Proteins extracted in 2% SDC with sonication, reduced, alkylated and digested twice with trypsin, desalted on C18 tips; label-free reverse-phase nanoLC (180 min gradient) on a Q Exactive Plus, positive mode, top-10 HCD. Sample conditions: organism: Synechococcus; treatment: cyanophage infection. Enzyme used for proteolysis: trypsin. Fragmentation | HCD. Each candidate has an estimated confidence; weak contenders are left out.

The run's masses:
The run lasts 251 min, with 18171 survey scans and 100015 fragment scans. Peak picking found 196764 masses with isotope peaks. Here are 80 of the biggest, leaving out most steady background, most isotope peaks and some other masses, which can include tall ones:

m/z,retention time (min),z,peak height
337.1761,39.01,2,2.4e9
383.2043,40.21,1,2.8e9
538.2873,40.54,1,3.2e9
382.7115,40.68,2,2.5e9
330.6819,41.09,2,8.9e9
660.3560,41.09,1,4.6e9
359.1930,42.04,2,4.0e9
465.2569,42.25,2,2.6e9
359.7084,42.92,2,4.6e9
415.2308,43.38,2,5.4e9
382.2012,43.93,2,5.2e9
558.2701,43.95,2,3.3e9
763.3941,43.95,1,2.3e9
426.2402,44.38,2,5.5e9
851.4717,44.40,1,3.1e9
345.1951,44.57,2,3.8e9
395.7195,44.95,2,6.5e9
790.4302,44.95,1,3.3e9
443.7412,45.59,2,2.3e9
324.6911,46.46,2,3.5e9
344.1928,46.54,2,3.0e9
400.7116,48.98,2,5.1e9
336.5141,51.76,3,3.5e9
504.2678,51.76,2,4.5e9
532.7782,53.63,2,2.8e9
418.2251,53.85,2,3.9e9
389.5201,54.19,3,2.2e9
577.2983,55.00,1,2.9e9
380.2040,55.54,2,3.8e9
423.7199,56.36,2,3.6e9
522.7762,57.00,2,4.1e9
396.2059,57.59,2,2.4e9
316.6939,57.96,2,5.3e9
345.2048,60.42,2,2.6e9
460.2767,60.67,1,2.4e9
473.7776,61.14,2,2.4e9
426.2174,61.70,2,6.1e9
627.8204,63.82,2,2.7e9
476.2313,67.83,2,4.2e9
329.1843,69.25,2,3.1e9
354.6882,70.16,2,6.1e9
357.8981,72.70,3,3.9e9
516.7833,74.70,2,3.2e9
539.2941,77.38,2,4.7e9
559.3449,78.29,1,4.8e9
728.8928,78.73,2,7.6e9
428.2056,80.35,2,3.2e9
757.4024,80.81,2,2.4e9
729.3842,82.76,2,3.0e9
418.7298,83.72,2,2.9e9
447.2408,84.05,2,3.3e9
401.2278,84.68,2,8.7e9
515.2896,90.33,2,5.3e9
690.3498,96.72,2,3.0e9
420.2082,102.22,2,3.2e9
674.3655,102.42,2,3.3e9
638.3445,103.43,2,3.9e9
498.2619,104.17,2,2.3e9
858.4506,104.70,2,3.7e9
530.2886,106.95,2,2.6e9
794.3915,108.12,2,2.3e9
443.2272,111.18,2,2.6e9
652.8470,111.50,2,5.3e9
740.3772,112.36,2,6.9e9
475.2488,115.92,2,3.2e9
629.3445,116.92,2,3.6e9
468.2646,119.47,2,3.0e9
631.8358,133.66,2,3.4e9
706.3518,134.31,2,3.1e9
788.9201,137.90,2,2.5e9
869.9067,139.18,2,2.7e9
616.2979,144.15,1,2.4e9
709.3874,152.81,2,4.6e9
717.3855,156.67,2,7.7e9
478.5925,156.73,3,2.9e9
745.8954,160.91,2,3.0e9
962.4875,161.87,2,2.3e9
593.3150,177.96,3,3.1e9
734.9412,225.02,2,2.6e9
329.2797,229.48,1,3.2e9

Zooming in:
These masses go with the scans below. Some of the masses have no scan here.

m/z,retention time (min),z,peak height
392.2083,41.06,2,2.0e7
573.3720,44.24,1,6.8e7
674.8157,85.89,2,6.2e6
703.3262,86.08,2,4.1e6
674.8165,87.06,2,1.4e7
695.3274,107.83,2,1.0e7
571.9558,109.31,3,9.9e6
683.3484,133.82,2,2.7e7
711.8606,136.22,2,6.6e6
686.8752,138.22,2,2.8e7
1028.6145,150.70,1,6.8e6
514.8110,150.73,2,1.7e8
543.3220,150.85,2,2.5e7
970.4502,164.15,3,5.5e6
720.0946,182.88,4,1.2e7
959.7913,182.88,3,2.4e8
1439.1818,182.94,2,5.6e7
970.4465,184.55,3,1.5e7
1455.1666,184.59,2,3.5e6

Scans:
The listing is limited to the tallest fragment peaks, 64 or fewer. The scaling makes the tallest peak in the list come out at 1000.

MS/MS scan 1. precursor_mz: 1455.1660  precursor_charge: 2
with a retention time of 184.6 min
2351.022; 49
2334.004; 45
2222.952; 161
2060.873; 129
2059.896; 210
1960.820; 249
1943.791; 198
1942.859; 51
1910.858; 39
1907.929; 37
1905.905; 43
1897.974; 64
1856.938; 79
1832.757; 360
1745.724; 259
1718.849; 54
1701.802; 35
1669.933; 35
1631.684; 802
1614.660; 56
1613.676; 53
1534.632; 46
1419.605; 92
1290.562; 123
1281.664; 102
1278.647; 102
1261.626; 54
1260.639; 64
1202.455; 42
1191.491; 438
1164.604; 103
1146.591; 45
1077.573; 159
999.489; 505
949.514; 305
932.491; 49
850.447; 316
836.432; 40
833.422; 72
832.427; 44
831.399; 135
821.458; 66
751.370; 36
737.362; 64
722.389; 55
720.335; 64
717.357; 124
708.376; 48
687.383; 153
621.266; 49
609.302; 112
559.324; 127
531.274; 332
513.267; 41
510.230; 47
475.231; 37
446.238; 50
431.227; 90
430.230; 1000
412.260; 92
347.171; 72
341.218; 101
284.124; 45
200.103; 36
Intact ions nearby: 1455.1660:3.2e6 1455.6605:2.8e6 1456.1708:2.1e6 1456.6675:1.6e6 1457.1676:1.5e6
Ions assigned: nothing assigned
Proposed peptide: unknown

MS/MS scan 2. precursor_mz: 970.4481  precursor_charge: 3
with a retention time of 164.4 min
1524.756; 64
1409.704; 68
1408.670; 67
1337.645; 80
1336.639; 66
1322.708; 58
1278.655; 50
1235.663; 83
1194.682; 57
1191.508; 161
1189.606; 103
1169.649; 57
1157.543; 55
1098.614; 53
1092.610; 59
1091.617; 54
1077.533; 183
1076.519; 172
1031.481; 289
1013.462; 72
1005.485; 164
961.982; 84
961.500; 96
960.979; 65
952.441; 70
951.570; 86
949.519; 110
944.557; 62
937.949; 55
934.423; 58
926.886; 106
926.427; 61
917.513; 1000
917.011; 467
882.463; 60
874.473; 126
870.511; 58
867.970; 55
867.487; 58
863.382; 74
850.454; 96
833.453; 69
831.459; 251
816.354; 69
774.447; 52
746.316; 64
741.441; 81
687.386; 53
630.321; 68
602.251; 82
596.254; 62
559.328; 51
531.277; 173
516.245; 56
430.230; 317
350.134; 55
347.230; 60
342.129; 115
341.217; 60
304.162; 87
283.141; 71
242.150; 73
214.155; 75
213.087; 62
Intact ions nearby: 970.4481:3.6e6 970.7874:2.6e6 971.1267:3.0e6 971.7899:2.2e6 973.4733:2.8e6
Ions assigned:
* 430.230 = y4
* 531.277 = y5
* 863.382 = y7
* 934.423 = y8
* 1031.481 = y9
* 516.245 = y9^2
* 1191.508 = y10
* 596.254 = y10^2
* 816.354 = y14^2
* 341.217 = b3
* 559.328 = b5
* 687.386 = b6
* 850.454 = b7
* 949.519 = b8
* 1278.655 = b11
* 1013.462 = y9-H2O
* 283.141 = internal PAN
* 342.129 = internal PDE
Proposed peptide: VLQAFQYVQSNPDEVC[Carbamidomethyl]PANW[Dioxidation]TPGEK, strong, 85%

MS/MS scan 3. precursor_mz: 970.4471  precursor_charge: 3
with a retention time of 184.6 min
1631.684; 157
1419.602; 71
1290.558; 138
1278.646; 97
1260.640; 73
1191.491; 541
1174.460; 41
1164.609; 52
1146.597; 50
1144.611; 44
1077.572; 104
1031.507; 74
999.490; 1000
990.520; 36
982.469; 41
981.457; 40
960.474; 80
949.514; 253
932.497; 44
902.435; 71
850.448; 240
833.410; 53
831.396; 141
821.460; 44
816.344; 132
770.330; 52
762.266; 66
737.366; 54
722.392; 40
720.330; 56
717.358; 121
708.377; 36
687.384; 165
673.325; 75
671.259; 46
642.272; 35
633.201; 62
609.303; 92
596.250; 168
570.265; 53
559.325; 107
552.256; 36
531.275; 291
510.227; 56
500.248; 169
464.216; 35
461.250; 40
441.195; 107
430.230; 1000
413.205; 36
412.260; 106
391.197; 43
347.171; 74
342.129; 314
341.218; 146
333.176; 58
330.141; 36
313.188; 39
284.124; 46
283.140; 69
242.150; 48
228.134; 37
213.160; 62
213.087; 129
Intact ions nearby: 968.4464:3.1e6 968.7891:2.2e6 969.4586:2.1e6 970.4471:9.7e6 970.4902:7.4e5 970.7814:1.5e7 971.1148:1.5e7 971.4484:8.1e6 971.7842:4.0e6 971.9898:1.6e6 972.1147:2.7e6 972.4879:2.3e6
Ions assigned: nothing assigned
Proposed peptide: no confident match

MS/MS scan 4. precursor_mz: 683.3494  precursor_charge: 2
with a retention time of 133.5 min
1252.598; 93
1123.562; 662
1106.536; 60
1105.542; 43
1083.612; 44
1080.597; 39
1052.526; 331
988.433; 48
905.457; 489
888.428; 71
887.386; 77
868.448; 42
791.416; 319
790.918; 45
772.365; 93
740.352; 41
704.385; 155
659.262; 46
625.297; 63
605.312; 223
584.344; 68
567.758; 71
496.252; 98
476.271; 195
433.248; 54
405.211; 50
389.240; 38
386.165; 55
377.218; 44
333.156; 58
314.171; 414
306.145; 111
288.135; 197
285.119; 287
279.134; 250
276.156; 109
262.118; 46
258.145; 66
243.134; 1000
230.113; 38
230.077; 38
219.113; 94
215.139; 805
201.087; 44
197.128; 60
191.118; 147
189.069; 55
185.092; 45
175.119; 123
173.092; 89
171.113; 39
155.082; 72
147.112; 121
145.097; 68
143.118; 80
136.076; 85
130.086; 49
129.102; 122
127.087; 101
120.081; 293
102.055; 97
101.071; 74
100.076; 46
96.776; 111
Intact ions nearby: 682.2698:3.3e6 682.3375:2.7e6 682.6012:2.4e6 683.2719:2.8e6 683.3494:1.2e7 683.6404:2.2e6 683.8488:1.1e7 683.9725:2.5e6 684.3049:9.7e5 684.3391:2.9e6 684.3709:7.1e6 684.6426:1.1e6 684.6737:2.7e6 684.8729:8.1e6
Ions assigned:
* 147.112 = y1
* 276.156 = y2
* 389.240 = y3
* 476.271 = y4
* 605.312 = y5
* 704.385 = y6
* 791.416 = y7
* 905.457 = y8
* 1052.526 = y9
* 1123.562 = y10
* 1252.598 = y11
* 243.134 = b2
* 314.171 = b3
* 129.102 = y1-H2O
* 130.086 = y1-NH3
* 258.145 = y2-H2O
* 888.428 = y8-NH3
* 1105.542 = y10-H2O
* 1106.536 = y10-NH3
* 215.139 = a2
* 173.092 = internal EA-CO
* 191.118 = internal AF-CO
* 201.087 = internal EA
* 219.113 = internal AF
* 262.118 = internal FN
* 333.156 = internal AFN
* 102.055 = imm. E
* 120.081 = imm. F
Proposed peptide: LEAFNSVESIEK, very strong, 99%

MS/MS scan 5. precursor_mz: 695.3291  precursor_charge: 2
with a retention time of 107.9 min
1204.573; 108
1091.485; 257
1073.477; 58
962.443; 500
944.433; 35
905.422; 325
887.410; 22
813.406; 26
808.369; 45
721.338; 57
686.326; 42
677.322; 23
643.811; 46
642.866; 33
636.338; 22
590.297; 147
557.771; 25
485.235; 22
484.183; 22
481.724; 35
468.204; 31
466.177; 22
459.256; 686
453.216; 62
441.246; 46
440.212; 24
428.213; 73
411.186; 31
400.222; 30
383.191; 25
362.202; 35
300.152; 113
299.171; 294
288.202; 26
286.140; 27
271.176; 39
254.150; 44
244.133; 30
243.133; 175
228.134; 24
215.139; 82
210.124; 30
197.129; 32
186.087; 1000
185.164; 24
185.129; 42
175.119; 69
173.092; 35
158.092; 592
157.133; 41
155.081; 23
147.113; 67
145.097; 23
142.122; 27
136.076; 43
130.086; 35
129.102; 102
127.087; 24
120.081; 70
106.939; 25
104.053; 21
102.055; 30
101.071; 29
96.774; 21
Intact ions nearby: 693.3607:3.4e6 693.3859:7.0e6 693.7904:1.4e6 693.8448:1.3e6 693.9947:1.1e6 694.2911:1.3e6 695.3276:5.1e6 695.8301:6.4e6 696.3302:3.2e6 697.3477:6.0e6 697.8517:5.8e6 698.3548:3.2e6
Ions assigned:
* 147.113 = y1
* 362.202 = y4
* 459.256 = y5
* 590.297 = y6
* 721.338 = y7
* 808.369 = y8
* 905.422 = y9
* 453.216 = y9^2
* 962.443 = y10
* 481.724 = y10^2
* 1091.485 = y11
* 1204.573 = y12
* 186.087 = b2
* 299.171 = b3
* 428.213 = b4
* 485.235 = b5
* 129.102 = y1-H2O
* 130.086 = y1-NH3
* 441.246 = y5-H2O
* 887.410 = y9-H2O
* 944.433 = y10-H2O
* 1073.477 = y11-H2O
* 158.092 = a2
* 271.176 = a3
* 400.222 = a4
* 686.326 = p-H2O^2
* 127.087 = internal GP-CO
* 155.081 = internal GP
* 157.133 = internal AL-CO
* 185.129 = internal AL
* 215.139 = internal LE-CO
* 243.133 = internal LE
* 102.055 = imm. E
* 104.053 = imm. M
Proposed peptide: [Carbamidomethyl]-GALEGPSMMPGGTK, weak, 60%

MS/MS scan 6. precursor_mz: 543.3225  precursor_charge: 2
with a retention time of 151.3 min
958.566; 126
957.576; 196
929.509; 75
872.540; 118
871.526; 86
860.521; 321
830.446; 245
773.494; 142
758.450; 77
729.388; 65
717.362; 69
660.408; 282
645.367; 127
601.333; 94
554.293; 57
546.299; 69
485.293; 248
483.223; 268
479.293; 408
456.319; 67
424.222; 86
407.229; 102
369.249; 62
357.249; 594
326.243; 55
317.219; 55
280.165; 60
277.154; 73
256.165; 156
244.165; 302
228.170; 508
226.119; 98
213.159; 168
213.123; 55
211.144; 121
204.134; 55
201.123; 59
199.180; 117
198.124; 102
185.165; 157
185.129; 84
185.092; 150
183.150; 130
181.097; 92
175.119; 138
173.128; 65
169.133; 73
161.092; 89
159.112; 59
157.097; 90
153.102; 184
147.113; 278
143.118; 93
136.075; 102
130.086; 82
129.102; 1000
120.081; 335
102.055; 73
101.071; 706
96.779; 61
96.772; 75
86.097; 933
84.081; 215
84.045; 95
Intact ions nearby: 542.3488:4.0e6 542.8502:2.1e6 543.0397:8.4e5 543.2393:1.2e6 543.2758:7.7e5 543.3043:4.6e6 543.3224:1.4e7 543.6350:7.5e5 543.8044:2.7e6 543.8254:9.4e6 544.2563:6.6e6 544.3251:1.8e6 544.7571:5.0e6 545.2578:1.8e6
Ions assigned:
* 147.113 = y1
* 357.249 = y3
* 456.319 = y4
* 660.408 = y6
* 773.494 = y7
* 860.521 = y8
* 957.576 = y9
* 479.293 = y9^2
* 226.119 = b2
* 729.388 = b7
* 129.102 = y1-H2O
* 130.086 = y1-NH3
* 101.071 = a1
* 198.124 = a2
* 157.097 = internal PS-CO
* 173.128 = internal SL-CO
* 183.150 = internal PL-CO
* 185.092 = internal PS
* 201.123 = internal SL
* 211.144 = internal PL
* 601.333 = internal PSLGFV
* 84.081 = imm. K-NH3
* 86.097 = imm. L/I
* 120.081 = imm. F
Proposed peptide: [Carbamidomethyl]-APSLGFVPLK, strong, 85%

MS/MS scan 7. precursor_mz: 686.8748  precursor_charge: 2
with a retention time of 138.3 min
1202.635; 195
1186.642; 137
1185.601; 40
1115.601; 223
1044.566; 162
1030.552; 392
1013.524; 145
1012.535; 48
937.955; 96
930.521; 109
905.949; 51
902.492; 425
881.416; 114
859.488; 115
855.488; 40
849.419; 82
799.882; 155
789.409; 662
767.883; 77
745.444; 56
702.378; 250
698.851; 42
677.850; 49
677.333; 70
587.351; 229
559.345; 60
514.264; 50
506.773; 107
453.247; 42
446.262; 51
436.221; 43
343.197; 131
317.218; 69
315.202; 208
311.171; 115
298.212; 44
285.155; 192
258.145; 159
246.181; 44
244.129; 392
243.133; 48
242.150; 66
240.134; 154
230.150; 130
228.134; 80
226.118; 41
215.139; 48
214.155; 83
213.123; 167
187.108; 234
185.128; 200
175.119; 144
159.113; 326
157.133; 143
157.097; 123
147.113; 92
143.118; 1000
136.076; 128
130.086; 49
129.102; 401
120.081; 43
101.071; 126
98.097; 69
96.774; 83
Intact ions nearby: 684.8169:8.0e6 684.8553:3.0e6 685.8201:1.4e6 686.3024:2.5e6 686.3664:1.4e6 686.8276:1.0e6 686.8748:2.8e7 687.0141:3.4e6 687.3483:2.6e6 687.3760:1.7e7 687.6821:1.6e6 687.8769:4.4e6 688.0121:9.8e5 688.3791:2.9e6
Ions assigned:
* 147.113 = y1
* 246.181 = y2
* 317.218 = y3
* 446.262 = y4
* 559.345 = y5
* 745.444 = y7
* 859.488 = y8
* 930.521 = y9
* 1044.566 = y10
* 1115.601 = y11
* 1202.635 = y12
* 258.145 = b2
* 514.264 = b5
* 129.102 = y1-H2O
* 130.086 = y1-NH3
* 1185.601 = y12-NH3
* 240.134 = b2-H2O
* 311.171 = b3-H2O
* 143.118 = a1
* 230.150 = a2
Proposed peptide: [Carbamidomethyl]-LSANANSVLEAVK, moderate, 80%

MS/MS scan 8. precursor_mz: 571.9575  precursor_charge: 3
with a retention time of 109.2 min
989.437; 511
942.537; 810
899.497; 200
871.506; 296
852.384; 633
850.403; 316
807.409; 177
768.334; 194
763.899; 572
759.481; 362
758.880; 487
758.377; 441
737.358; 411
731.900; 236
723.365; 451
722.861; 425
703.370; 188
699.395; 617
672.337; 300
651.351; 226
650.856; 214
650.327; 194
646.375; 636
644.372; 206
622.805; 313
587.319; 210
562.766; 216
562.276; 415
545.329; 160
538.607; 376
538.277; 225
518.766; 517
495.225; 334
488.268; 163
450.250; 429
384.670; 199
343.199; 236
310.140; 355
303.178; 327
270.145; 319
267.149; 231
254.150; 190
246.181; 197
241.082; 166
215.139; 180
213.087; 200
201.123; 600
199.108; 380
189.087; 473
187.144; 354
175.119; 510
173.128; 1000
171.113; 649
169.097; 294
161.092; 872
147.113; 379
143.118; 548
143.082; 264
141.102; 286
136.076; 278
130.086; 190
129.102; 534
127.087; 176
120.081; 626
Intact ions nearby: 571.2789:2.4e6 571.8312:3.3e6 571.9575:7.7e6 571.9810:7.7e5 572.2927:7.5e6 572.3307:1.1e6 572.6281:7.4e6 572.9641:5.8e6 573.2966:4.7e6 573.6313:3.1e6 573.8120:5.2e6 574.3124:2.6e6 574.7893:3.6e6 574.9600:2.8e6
Ions assigned:
* 175.119 = y1
* 303.178 = y2
* 650.327 = y5
* 737.358 = y6
* 852.384 = y7
* 989.437 = y8
* 495.225 = y8^2
* 622.805 = y11^2
* 672.337 = y12^2
* 722.861 = y13^2
* 758.377 = y14^2
* 538.277 = y15^3
* 199.108 = b2
* 270.145 = b3
* 171.113 = a2
* 343.199 = internal ATVA
* 120.081 = imm. F
* 538.607 = y15^3+i
* 723.365 = y13^2+i
* 758.880 = y14^2+i
Proposed peptide: TPATVAAIHDSAFEQR, very strong, 99%

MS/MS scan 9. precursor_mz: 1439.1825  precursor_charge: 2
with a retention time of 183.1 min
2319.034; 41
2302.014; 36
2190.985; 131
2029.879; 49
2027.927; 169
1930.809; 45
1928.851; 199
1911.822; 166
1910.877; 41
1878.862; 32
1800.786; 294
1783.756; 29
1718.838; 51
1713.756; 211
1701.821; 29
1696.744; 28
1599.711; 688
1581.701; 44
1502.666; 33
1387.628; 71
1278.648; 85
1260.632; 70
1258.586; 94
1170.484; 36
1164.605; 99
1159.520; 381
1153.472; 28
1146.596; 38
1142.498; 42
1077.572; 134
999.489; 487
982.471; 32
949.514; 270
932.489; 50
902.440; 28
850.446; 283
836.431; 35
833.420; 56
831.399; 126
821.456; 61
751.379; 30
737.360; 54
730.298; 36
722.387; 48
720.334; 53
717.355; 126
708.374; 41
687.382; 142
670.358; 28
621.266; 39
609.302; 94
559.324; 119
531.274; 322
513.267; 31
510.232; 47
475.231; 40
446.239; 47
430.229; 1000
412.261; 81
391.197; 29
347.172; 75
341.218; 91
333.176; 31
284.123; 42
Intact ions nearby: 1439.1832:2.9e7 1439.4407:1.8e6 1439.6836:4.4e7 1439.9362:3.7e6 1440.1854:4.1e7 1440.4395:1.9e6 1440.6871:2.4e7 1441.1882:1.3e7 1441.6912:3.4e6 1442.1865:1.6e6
Compared with scan 2, the neutral mass is about 31.97 Da lighter. Recurring here: that scan's b3, b5, b6, b7, b8, b11, y4 and y5. Shifted by that mass: scan 2's y7 to 831.399, y8 to 902.440, y9 to 999.489, y10 to 1159.520.
Ions assigned:
* 333.176 = y3
* 430.229 = y4
* 531.274 = y5
* 717.355 = y6
* 831.399 = y7
* 902.440 = y8
* 999.489 = y9
* 1159.520 = y10
* 1258.586 = y11
* 1387.628 = y12
* 1502.666 = y13
* 1599.711 = y14
* 1713.756 = y15
* 1800.786 = y16
* 1928.851 = y17
* 2027.927 = y18
* 2190.985 = y19
* 2319.034 = y20
* 341.218 = b3
* 559.324 = b5
* 687.382 = b6
* 850.446 = b7
* 949.514 = b8
* 1077.572 = b9
* 1164.605 = b10
* 1278.648 = b11
* 1718.838 = b15
* 1878.862 = b16
* 513.267 = y5-H2O
* 982.471 = y9-NH3
* 1142.498 = y10-NH3
* 1581.701 = y14-H2O
* 1783.756 = y16-NH3
* 1911.822 = y17-NH3
* 2302.014 = y20-NH3
* 670.358 = b6-NH3
* 833.420 = b7-NH3
* 932.489 = b8-NH3
* 1146.596 = b10-H2O
* 1260.632 = b11-H2O
* 1701.821 = b15-NH3
* 284.123 = internal PGE
* 347.172 = internal QAF
* 391.197 = internal QYV
* 475.231 = internal QAFQ
* 510.232 = internal AFQY
Proposed peptide: VLQAFQYVQSNPDEVC[Carbamidomethyl]PANWTPGEK, very strong, 99%

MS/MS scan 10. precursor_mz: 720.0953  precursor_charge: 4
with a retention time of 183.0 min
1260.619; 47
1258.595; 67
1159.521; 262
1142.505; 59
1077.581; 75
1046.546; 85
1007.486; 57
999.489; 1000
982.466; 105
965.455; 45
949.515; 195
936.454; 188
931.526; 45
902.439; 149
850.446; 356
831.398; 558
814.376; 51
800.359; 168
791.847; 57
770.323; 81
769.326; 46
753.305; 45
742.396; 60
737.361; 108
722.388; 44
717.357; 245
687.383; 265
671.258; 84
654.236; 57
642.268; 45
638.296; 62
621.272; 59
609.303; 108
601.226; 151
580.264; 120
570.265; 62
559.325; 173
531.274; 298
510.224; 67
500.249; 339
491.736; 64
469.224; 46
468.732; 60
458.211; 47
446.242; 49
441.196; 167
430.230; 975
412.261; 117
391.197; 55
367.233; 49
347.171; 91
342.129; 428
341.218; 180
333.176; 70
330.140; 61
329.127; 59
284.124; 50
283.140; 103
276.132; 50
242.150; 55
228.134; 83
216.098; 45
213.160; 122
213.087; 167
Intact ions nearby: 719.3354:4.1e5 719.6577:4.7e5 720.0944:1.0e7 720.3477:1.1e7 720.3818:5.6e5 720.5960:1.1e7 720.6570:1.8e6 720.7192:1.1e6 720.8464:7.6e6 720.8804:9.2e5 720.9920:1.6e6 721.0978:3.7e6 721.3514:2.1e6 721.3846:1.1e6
The same neutral mass as scan 9, in a different charge state and at about the same time. Recurring here: that scan's y4, y5, y6, y7, y8, y9, y10 and y11.
Ions assigned:
* 333.176 = y3
* 430.230 = y4
* 531.274 = y5
* 717.357 = y6
* 831.398 = y7
* 902.439 = y8
* 999.489 = y9
* 500.249 = y9^2
* 1159.521 = y10
* 580.264 = y10^2
* 1258.595 = y11
* 800.359 = y14^2
* 213.160 = b2
* 341.218 = b3
* 559.325 = b5
* 687.383 = b6
* 850.446 = b7
* 949.515 = b8
* 1077.581 = b9
* 814.376 = y7-NH3
* 982.466 = y9-NH3
* 491.736 = y9-NH3^2
* 791.847 = y14-NH3^2
* 213.087 = internal PD
* 216.098 = internal QS
* 228.134 = internal VQ
* 242.150 = internal LQ
* 276.132 = internal FQ
* 283.140 = internal PAN
* 284.124 = internal PGE
* 329.127 = internal C[Carbamidomethyl]PA
* 330.140 = internal QSN
* 342.129 = internal PDE
* 347.171 = internal QAF
* 391.197 = internal QYV
* 441.196 = internal PDEV
* 570.265 = internal PANWT
* 601.226 = internal PDEVC[Carbamidomethyl]
Proposed peptide: VLQAFQYVQSNPDEVC[Carbamidomethyl]PANWTPGEK, very strong, 99%

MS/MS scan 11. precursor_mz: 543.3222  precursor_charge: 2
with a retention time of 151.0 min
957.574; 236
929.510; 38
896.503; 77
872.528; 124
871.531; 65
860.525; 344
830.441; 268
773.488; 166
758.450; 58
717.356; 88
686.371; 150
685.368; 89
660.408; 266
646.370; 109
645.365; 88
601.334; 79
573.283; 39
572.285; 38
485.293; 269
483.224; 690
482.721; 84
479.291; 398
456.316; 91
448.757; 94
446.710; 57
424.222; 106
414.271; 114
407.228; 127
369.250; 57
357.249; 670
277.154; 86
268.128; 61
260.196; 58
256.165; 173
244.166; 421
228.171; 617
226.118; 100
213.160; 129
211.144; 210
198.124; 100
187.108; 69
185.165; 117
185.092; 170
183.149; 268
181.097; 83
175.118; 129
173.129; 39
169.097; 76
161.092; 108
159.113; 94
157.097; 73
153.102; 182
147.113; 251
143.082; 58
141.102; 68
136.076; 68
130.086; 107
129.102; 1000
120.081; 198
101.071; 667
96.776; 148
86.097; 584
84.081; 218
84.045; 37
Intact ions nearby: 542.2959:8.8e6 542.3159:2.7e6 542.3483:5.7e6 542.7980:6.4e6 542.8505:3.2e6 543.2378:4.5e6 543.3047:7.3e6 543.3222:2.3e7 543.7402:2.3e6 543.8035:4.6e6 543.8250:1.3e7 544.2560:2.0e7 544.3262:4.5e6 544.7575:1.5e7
Same precursor as scan 6 and at about the same time. Shared peaks include scan 6's y1, y3, y4, y6, y7, y8, y9 and y9^2.
Ions assigned:
* 147.113 = y1
* 260.196 = y2
* 357.249 = y3
* 456.316 = y4
* 660.408 = y6
* 773.488 = y7
* 860.525 = y8
* 957.574 = y9
* 479.291 = y9^2
* 226.118 = b2
* 129.102 = y1-H2O
* 130.086 = y1-NH3
* 101.071 = a1
* 198.124 = a2
* 601.334 = internal PSLGFV
* 84.081 = imm. K-NH3
* 86.097 = imm. L/I
* 120.081 = imm. F
Proposed peptide: [Carbamidomethyl]-APSLGFVPLK, strong, 90%

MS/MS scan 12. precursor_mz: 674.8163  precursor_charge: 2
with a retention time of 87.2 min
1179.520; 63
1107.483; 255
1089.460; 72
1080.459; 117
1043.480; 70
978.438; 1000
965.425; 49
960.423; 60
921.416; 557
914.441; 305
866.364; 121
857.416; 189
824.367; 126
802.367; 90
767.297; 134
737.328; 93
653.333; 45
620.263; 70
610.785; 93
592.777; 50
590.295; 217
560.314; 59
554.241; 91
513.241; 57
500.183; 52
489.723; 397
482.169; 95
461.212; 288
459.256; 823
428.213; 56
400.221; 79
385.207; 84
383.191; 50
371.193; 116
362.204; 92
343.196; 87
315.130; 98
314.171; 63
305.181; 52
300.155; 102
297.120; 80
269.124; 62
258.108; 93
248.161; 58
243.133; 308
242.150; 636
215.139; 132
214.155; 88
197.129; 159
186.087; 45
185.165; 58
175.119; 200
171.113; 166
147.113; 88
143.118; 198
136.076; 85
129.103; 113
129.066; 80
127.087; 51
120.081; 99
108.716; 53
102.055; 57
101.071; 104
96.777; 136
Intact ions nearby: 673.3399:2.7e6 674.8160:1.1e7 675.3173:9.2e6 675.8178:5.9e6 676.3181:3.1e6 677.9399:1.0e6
Ions assigned:
* 147.113 = y1
* 248.161 = y2
* 305.181 = y3
* 362.204 = y4
* 459.256 = y5
* 590.295 = y6
* 737.328 = y7
* 824.367 = y8
* 921.416 = y9
* 461.212 = y9^2
* 978.438 = y10
* 489.723 = y10^2
* 1107.483 = y11
* 554.241 = y11^2
* 610.785 = y12^2
* 129.066 = b2
* 242.150 = b3
* 371.193 = b4
* 428.213 = b5
* 129.103 = y1-H2O
* 857.416 = y9-CH4SO
* 914.441 = y10-CH4SO
* 960.423 = y10-H2O
* 1043.480 = y11-CH4SO
* 1089.460 = y11-H2O
* 101.071 = a2
* 214.155 = a3
* 343.196 = a4
* 400.221 = a5
* 215.139 = internal LE-CO
* 243.133 = internal LE
* 300.155 = internal LEG
* 314.171 = internal ALE
* 102.055 = imm. E
Proposed peptide: GALEGPSM[Oxidation]MPGGTK, strong, 95%

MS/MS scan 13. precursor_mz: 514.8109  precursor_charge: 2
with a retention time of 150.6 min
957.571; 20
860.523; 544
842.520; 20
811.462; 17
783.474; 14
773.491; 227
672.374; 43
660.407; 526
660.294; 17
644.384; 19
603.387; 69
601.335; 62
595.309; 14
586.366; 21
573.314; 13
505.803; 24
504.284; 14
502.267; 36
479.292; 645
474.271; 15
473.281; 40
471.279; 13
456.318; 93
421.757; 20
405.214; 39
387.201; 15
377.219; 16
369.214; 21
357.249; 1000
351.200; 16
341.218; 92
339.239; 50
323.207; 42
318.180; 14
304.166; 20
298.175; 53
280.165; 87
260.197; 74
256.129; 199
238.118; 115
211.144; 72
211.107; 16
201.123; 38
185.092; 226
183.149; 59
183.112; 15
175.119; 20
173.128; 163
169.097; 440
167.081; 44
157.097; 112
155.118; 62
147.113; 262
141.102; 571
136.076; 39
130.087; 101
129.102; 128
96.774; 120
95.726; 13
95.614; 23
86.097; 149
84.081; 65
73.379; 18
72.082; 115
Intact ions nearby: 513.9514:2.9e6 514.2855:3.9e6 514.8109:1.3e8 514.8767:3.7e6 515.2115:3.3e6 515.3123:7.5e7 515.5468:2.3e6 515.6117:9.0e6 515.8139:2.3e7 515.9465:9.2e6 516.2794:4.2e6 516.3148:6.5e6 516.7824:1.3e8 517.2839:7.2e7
Compared with scan 11, the neutral mass is about 57.02 Da lighter. Recurring here: that scan's y2, y3, y4, y6, y7, y8, y9 and y9^2. Moved by the same mass: scan 11's b2 to 169.097.
Ions assigned:
* 147.113 = y1
* 260.197 = y2
* 357.249 = y3
* 456.318 = y4
* 603.387 = y5
* 660.407 = y6
* 773.491 = y7
* 860.523 = y8
* 957.571 = y9
* 479.292 = y9^2
* 169.097 = b2
* 256.129 = b3
* 369.214 = b4
* 672.374 = b7
* 129.102 = y1-H2O
* 130.087 = y1-NH3
* 339.239 = y3-H2O
* 842.520 = y8-H2O
* 421.757 = y8-H2O^2
* 238.118 = b3-H2O
* 351.200 = b4-H2O
* 141.102 = a2
* 341.218 = a4
* 505.803 = p-H2O^2
* 157.097 = internal PS-CO
* 167.081 = internal PS-H2O
* 173.128 = internal SL-CO
* 183.112 = internal SL-H2O
* 183.149 = internal PL-CO
* 185.092 = internal PS
* 201.123 = internal SL
* 211.144 = internal PL
* 280.165 = internal PSL-H2O
* 298.175 = internal PSL
* 304.166 = internal GFV
* 318.180 = internal LGF
* 405.214 = internal SLGF
* 502.267 = internal PSLGF
* 601.335 = internal PSLGFV
* 72.082 = imm. V
* 84.081 = imm. K-NH3
* 86.097 = imm. L/I
Proposed peptide: APSLGFVPLK, very strong, 99%

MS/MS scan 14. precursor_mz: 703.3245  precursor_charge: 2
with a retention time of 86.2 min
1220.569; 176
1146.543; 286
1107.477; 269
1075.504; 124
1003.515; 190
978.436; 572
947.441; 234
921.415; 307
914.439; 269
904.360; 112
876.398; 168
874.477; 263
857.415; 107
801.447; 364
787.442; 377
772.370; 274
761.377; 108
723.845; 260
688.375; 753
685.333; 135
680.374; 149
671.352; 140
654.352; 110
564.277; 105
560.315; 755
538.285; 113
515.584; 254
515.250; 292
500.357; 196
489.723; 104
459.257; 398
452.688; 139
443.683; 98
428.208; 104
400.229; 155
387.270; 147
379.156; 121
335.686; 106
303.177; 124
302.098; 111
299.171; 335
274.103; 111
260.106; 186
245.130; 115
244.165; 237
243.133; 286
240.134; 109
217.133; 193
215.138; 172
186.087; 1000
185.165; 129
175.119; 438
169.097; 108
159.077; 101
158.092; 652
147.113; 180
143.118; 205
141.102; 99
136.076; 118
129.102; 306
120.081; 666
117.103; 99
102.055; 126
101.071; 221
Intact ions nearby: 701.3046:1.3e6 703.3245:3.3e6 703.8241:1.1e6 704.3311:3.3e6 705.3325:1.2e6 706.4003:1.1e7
Ions assigned:
* 147.113 = y1
* 459.257 = y5
* 921.415 = y9
* 978.436 = y10
* 489.723 = y10^2
* 1107.477 = y11
* 1220.569 = y12
* 186.087 = b2
* 299.171 = b3
* 129.102 = y1-H2O
* 857.415 = y9-CH4SO
* 914.439 = y10-CH4SO
* 564.277 = b6-H2O
* 158.092 = a2
* 102.055 = imm. E
Proposed peptide: [Carbamidomethyl]-GALEGPSMM[Oxidation]PGGTK, very weak, 20%; [Carbamidomethyl]-GALEGPSM[Oxidation]MPGGTK, very weak, 20%

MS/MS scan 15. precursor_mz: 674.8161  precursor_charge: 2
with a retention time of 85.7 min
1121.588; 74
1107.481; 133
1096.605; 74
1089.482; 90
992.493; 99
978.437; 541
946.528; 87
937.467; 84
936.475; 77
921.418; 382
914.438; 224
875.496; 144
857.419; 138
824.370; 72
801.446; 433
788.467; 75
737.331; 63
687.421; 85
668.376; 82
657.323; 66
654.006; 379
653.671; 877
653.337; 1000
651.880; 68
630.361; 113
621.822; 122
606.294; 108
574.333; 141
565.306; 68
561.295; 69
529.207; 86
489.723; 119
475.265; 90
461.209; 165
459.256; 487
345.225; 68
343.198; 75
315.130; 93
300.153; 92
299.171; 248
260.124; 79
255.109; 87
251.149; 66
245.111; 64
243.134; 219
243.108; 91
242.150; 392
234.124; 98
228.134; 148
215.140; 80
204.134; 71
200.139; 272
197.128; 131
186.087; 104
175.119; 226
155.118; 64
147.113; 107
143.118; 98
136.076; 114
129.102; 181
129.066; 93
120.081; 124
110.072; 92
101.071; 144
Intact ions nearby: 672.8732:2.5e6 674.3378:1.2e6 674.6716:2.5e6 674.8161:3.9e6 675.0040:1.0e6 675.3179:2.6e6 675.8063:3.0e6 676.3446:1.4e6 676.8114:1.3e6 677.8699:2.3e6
Same precursor as scan 12. A modification may sit on another residue here, which would move the fragments between the two sites. Recurring here: scan 12's y5, y7, y8, y9, y9^2, y10, y10^2 and y11.
Ions assigned:
* 147.113 = y1
* 459.256 = y5
* 606.294 = y6
* 737.331 = y7
* 824.370 = y8
* 921.418 = y9
* 461.209 = y9^2
* 978.437 = y10
* 489.723 = y10^2
* 1107.481 = y11
* 129.066 = b2
* 242.150 = b3
* 129.102 = y1-H2O
* 857.419 = y9-CH4SO
* 914.438 = y10-CH4SO
* 101.071 = a2
* 300.153 = internal LEG
Proposed peptide: GALEGPSMM[Oxidation]PGGTK, strong, 95%

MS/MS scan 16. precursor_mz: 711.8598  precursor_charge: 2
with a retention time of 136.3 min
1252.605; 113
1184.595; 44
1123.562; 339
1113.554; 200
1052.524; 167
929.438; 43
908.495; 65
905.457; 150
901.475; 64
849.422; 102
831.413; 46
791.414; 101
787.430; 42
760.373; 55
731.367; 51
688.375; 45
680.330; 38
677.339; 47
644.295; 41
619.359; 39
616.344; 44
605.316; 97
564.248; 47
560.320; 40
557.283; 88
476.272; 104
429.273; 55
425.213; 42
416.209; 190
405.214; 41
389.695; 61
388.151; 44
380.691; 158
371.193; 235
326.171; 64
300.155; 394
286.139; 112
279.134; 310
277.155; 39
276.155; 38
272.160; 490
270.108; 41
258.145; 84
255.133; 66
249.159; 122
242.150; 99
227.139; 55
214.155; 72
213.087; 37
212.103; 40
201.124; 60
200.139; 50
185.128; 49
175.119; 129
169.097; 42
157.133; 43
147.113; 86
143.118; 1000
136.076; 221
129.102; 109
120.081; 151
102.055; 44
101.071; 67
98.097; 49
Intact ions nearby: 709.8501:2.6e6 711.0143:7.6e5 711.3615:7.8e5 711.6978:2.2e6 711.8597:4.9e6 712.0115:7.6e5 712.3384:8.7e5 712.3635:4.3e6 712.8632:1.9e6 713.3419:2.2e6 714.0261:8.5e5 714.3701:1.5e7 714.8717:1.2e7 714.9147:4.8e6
Relative to scan 4, the neutral mass is about 57.02 Da heavier. Shared peaks include scan 4's y2, y4, y5, y7, y8, y9, y10 and y11. Shifted by that mass: scan 4's b2 to 300.155, b3 to 371.193.
Ions assigned:
* 147.113 = y1
* 276.155 = y2
* 476.272 = y4
* 605.316 = y5
* 791.414 = y7
* 905.457 = y8
* 1052.524 = y9
* 1123.562 = y10
* 1252.605 = y11
* 300.155 = b2
* 371.193 = b3
* 129.102 = y1-H2O
* 258.145 = y2-H2O
* 929.438 = b8-H2O
* 143.118 = a1
* 272.160 = a2
* 201.124 = internal SI
* 102.055 = imm. E
* 120.081 = imm. F
Proposed peptide: [Carbamidomethyl]-LEAFNSVESIEK, moderate, 80%

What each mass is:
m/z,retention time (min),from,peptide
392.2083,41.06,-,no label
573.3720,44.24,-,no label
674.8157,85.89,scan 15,GALEGPSMM[Oxidation]PGGTK
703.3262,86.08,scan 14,[Carbamidomethyl]-GALEGPSMM[Oxidation]PGGTK (only a guess)
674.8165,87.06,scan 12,GALEGPSM[Oxidation]MPGGTK
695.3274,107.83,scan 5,[Carbamidomethyl]-GALEGPSMMPGGTK (uncertain)
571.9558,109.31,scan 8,TPATVAAIHDSAFEQR
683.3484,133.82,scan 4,LEAFNSVESIEK
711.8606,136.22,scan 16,[Carbamidomethyl]-LEAFNSVESIEK (uncertain)
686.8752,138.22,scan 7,[Carbamidomethyl]-LSANANSVLEAVK (uncertain)
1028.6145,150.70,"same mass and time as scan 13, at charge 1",APSLGFVPLK
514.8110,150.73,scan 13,APSLGFVPLK
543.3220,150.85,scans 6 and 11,[Carbamidomethyl]-APSLGFVPLK
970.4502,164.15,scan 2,VLQAFQYVQSNPDEVC[Carbamidomethyl]PANW[Dioxidation]TPGEK
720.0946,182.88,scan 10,VLQAFQYVQSNPDEVC[Carbamidomethyl]PANWTPGEK
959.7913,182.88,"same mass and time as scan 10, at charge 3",VLQAFQYVQSNPDEVC[Carbamidomethyl]PANWTPGEK
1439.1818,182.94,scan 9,VLQAFQYVQSNPDEVC[Carbamidomethyl]PANWTPGEK
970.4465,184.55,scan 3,no label
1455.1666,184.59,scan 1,no label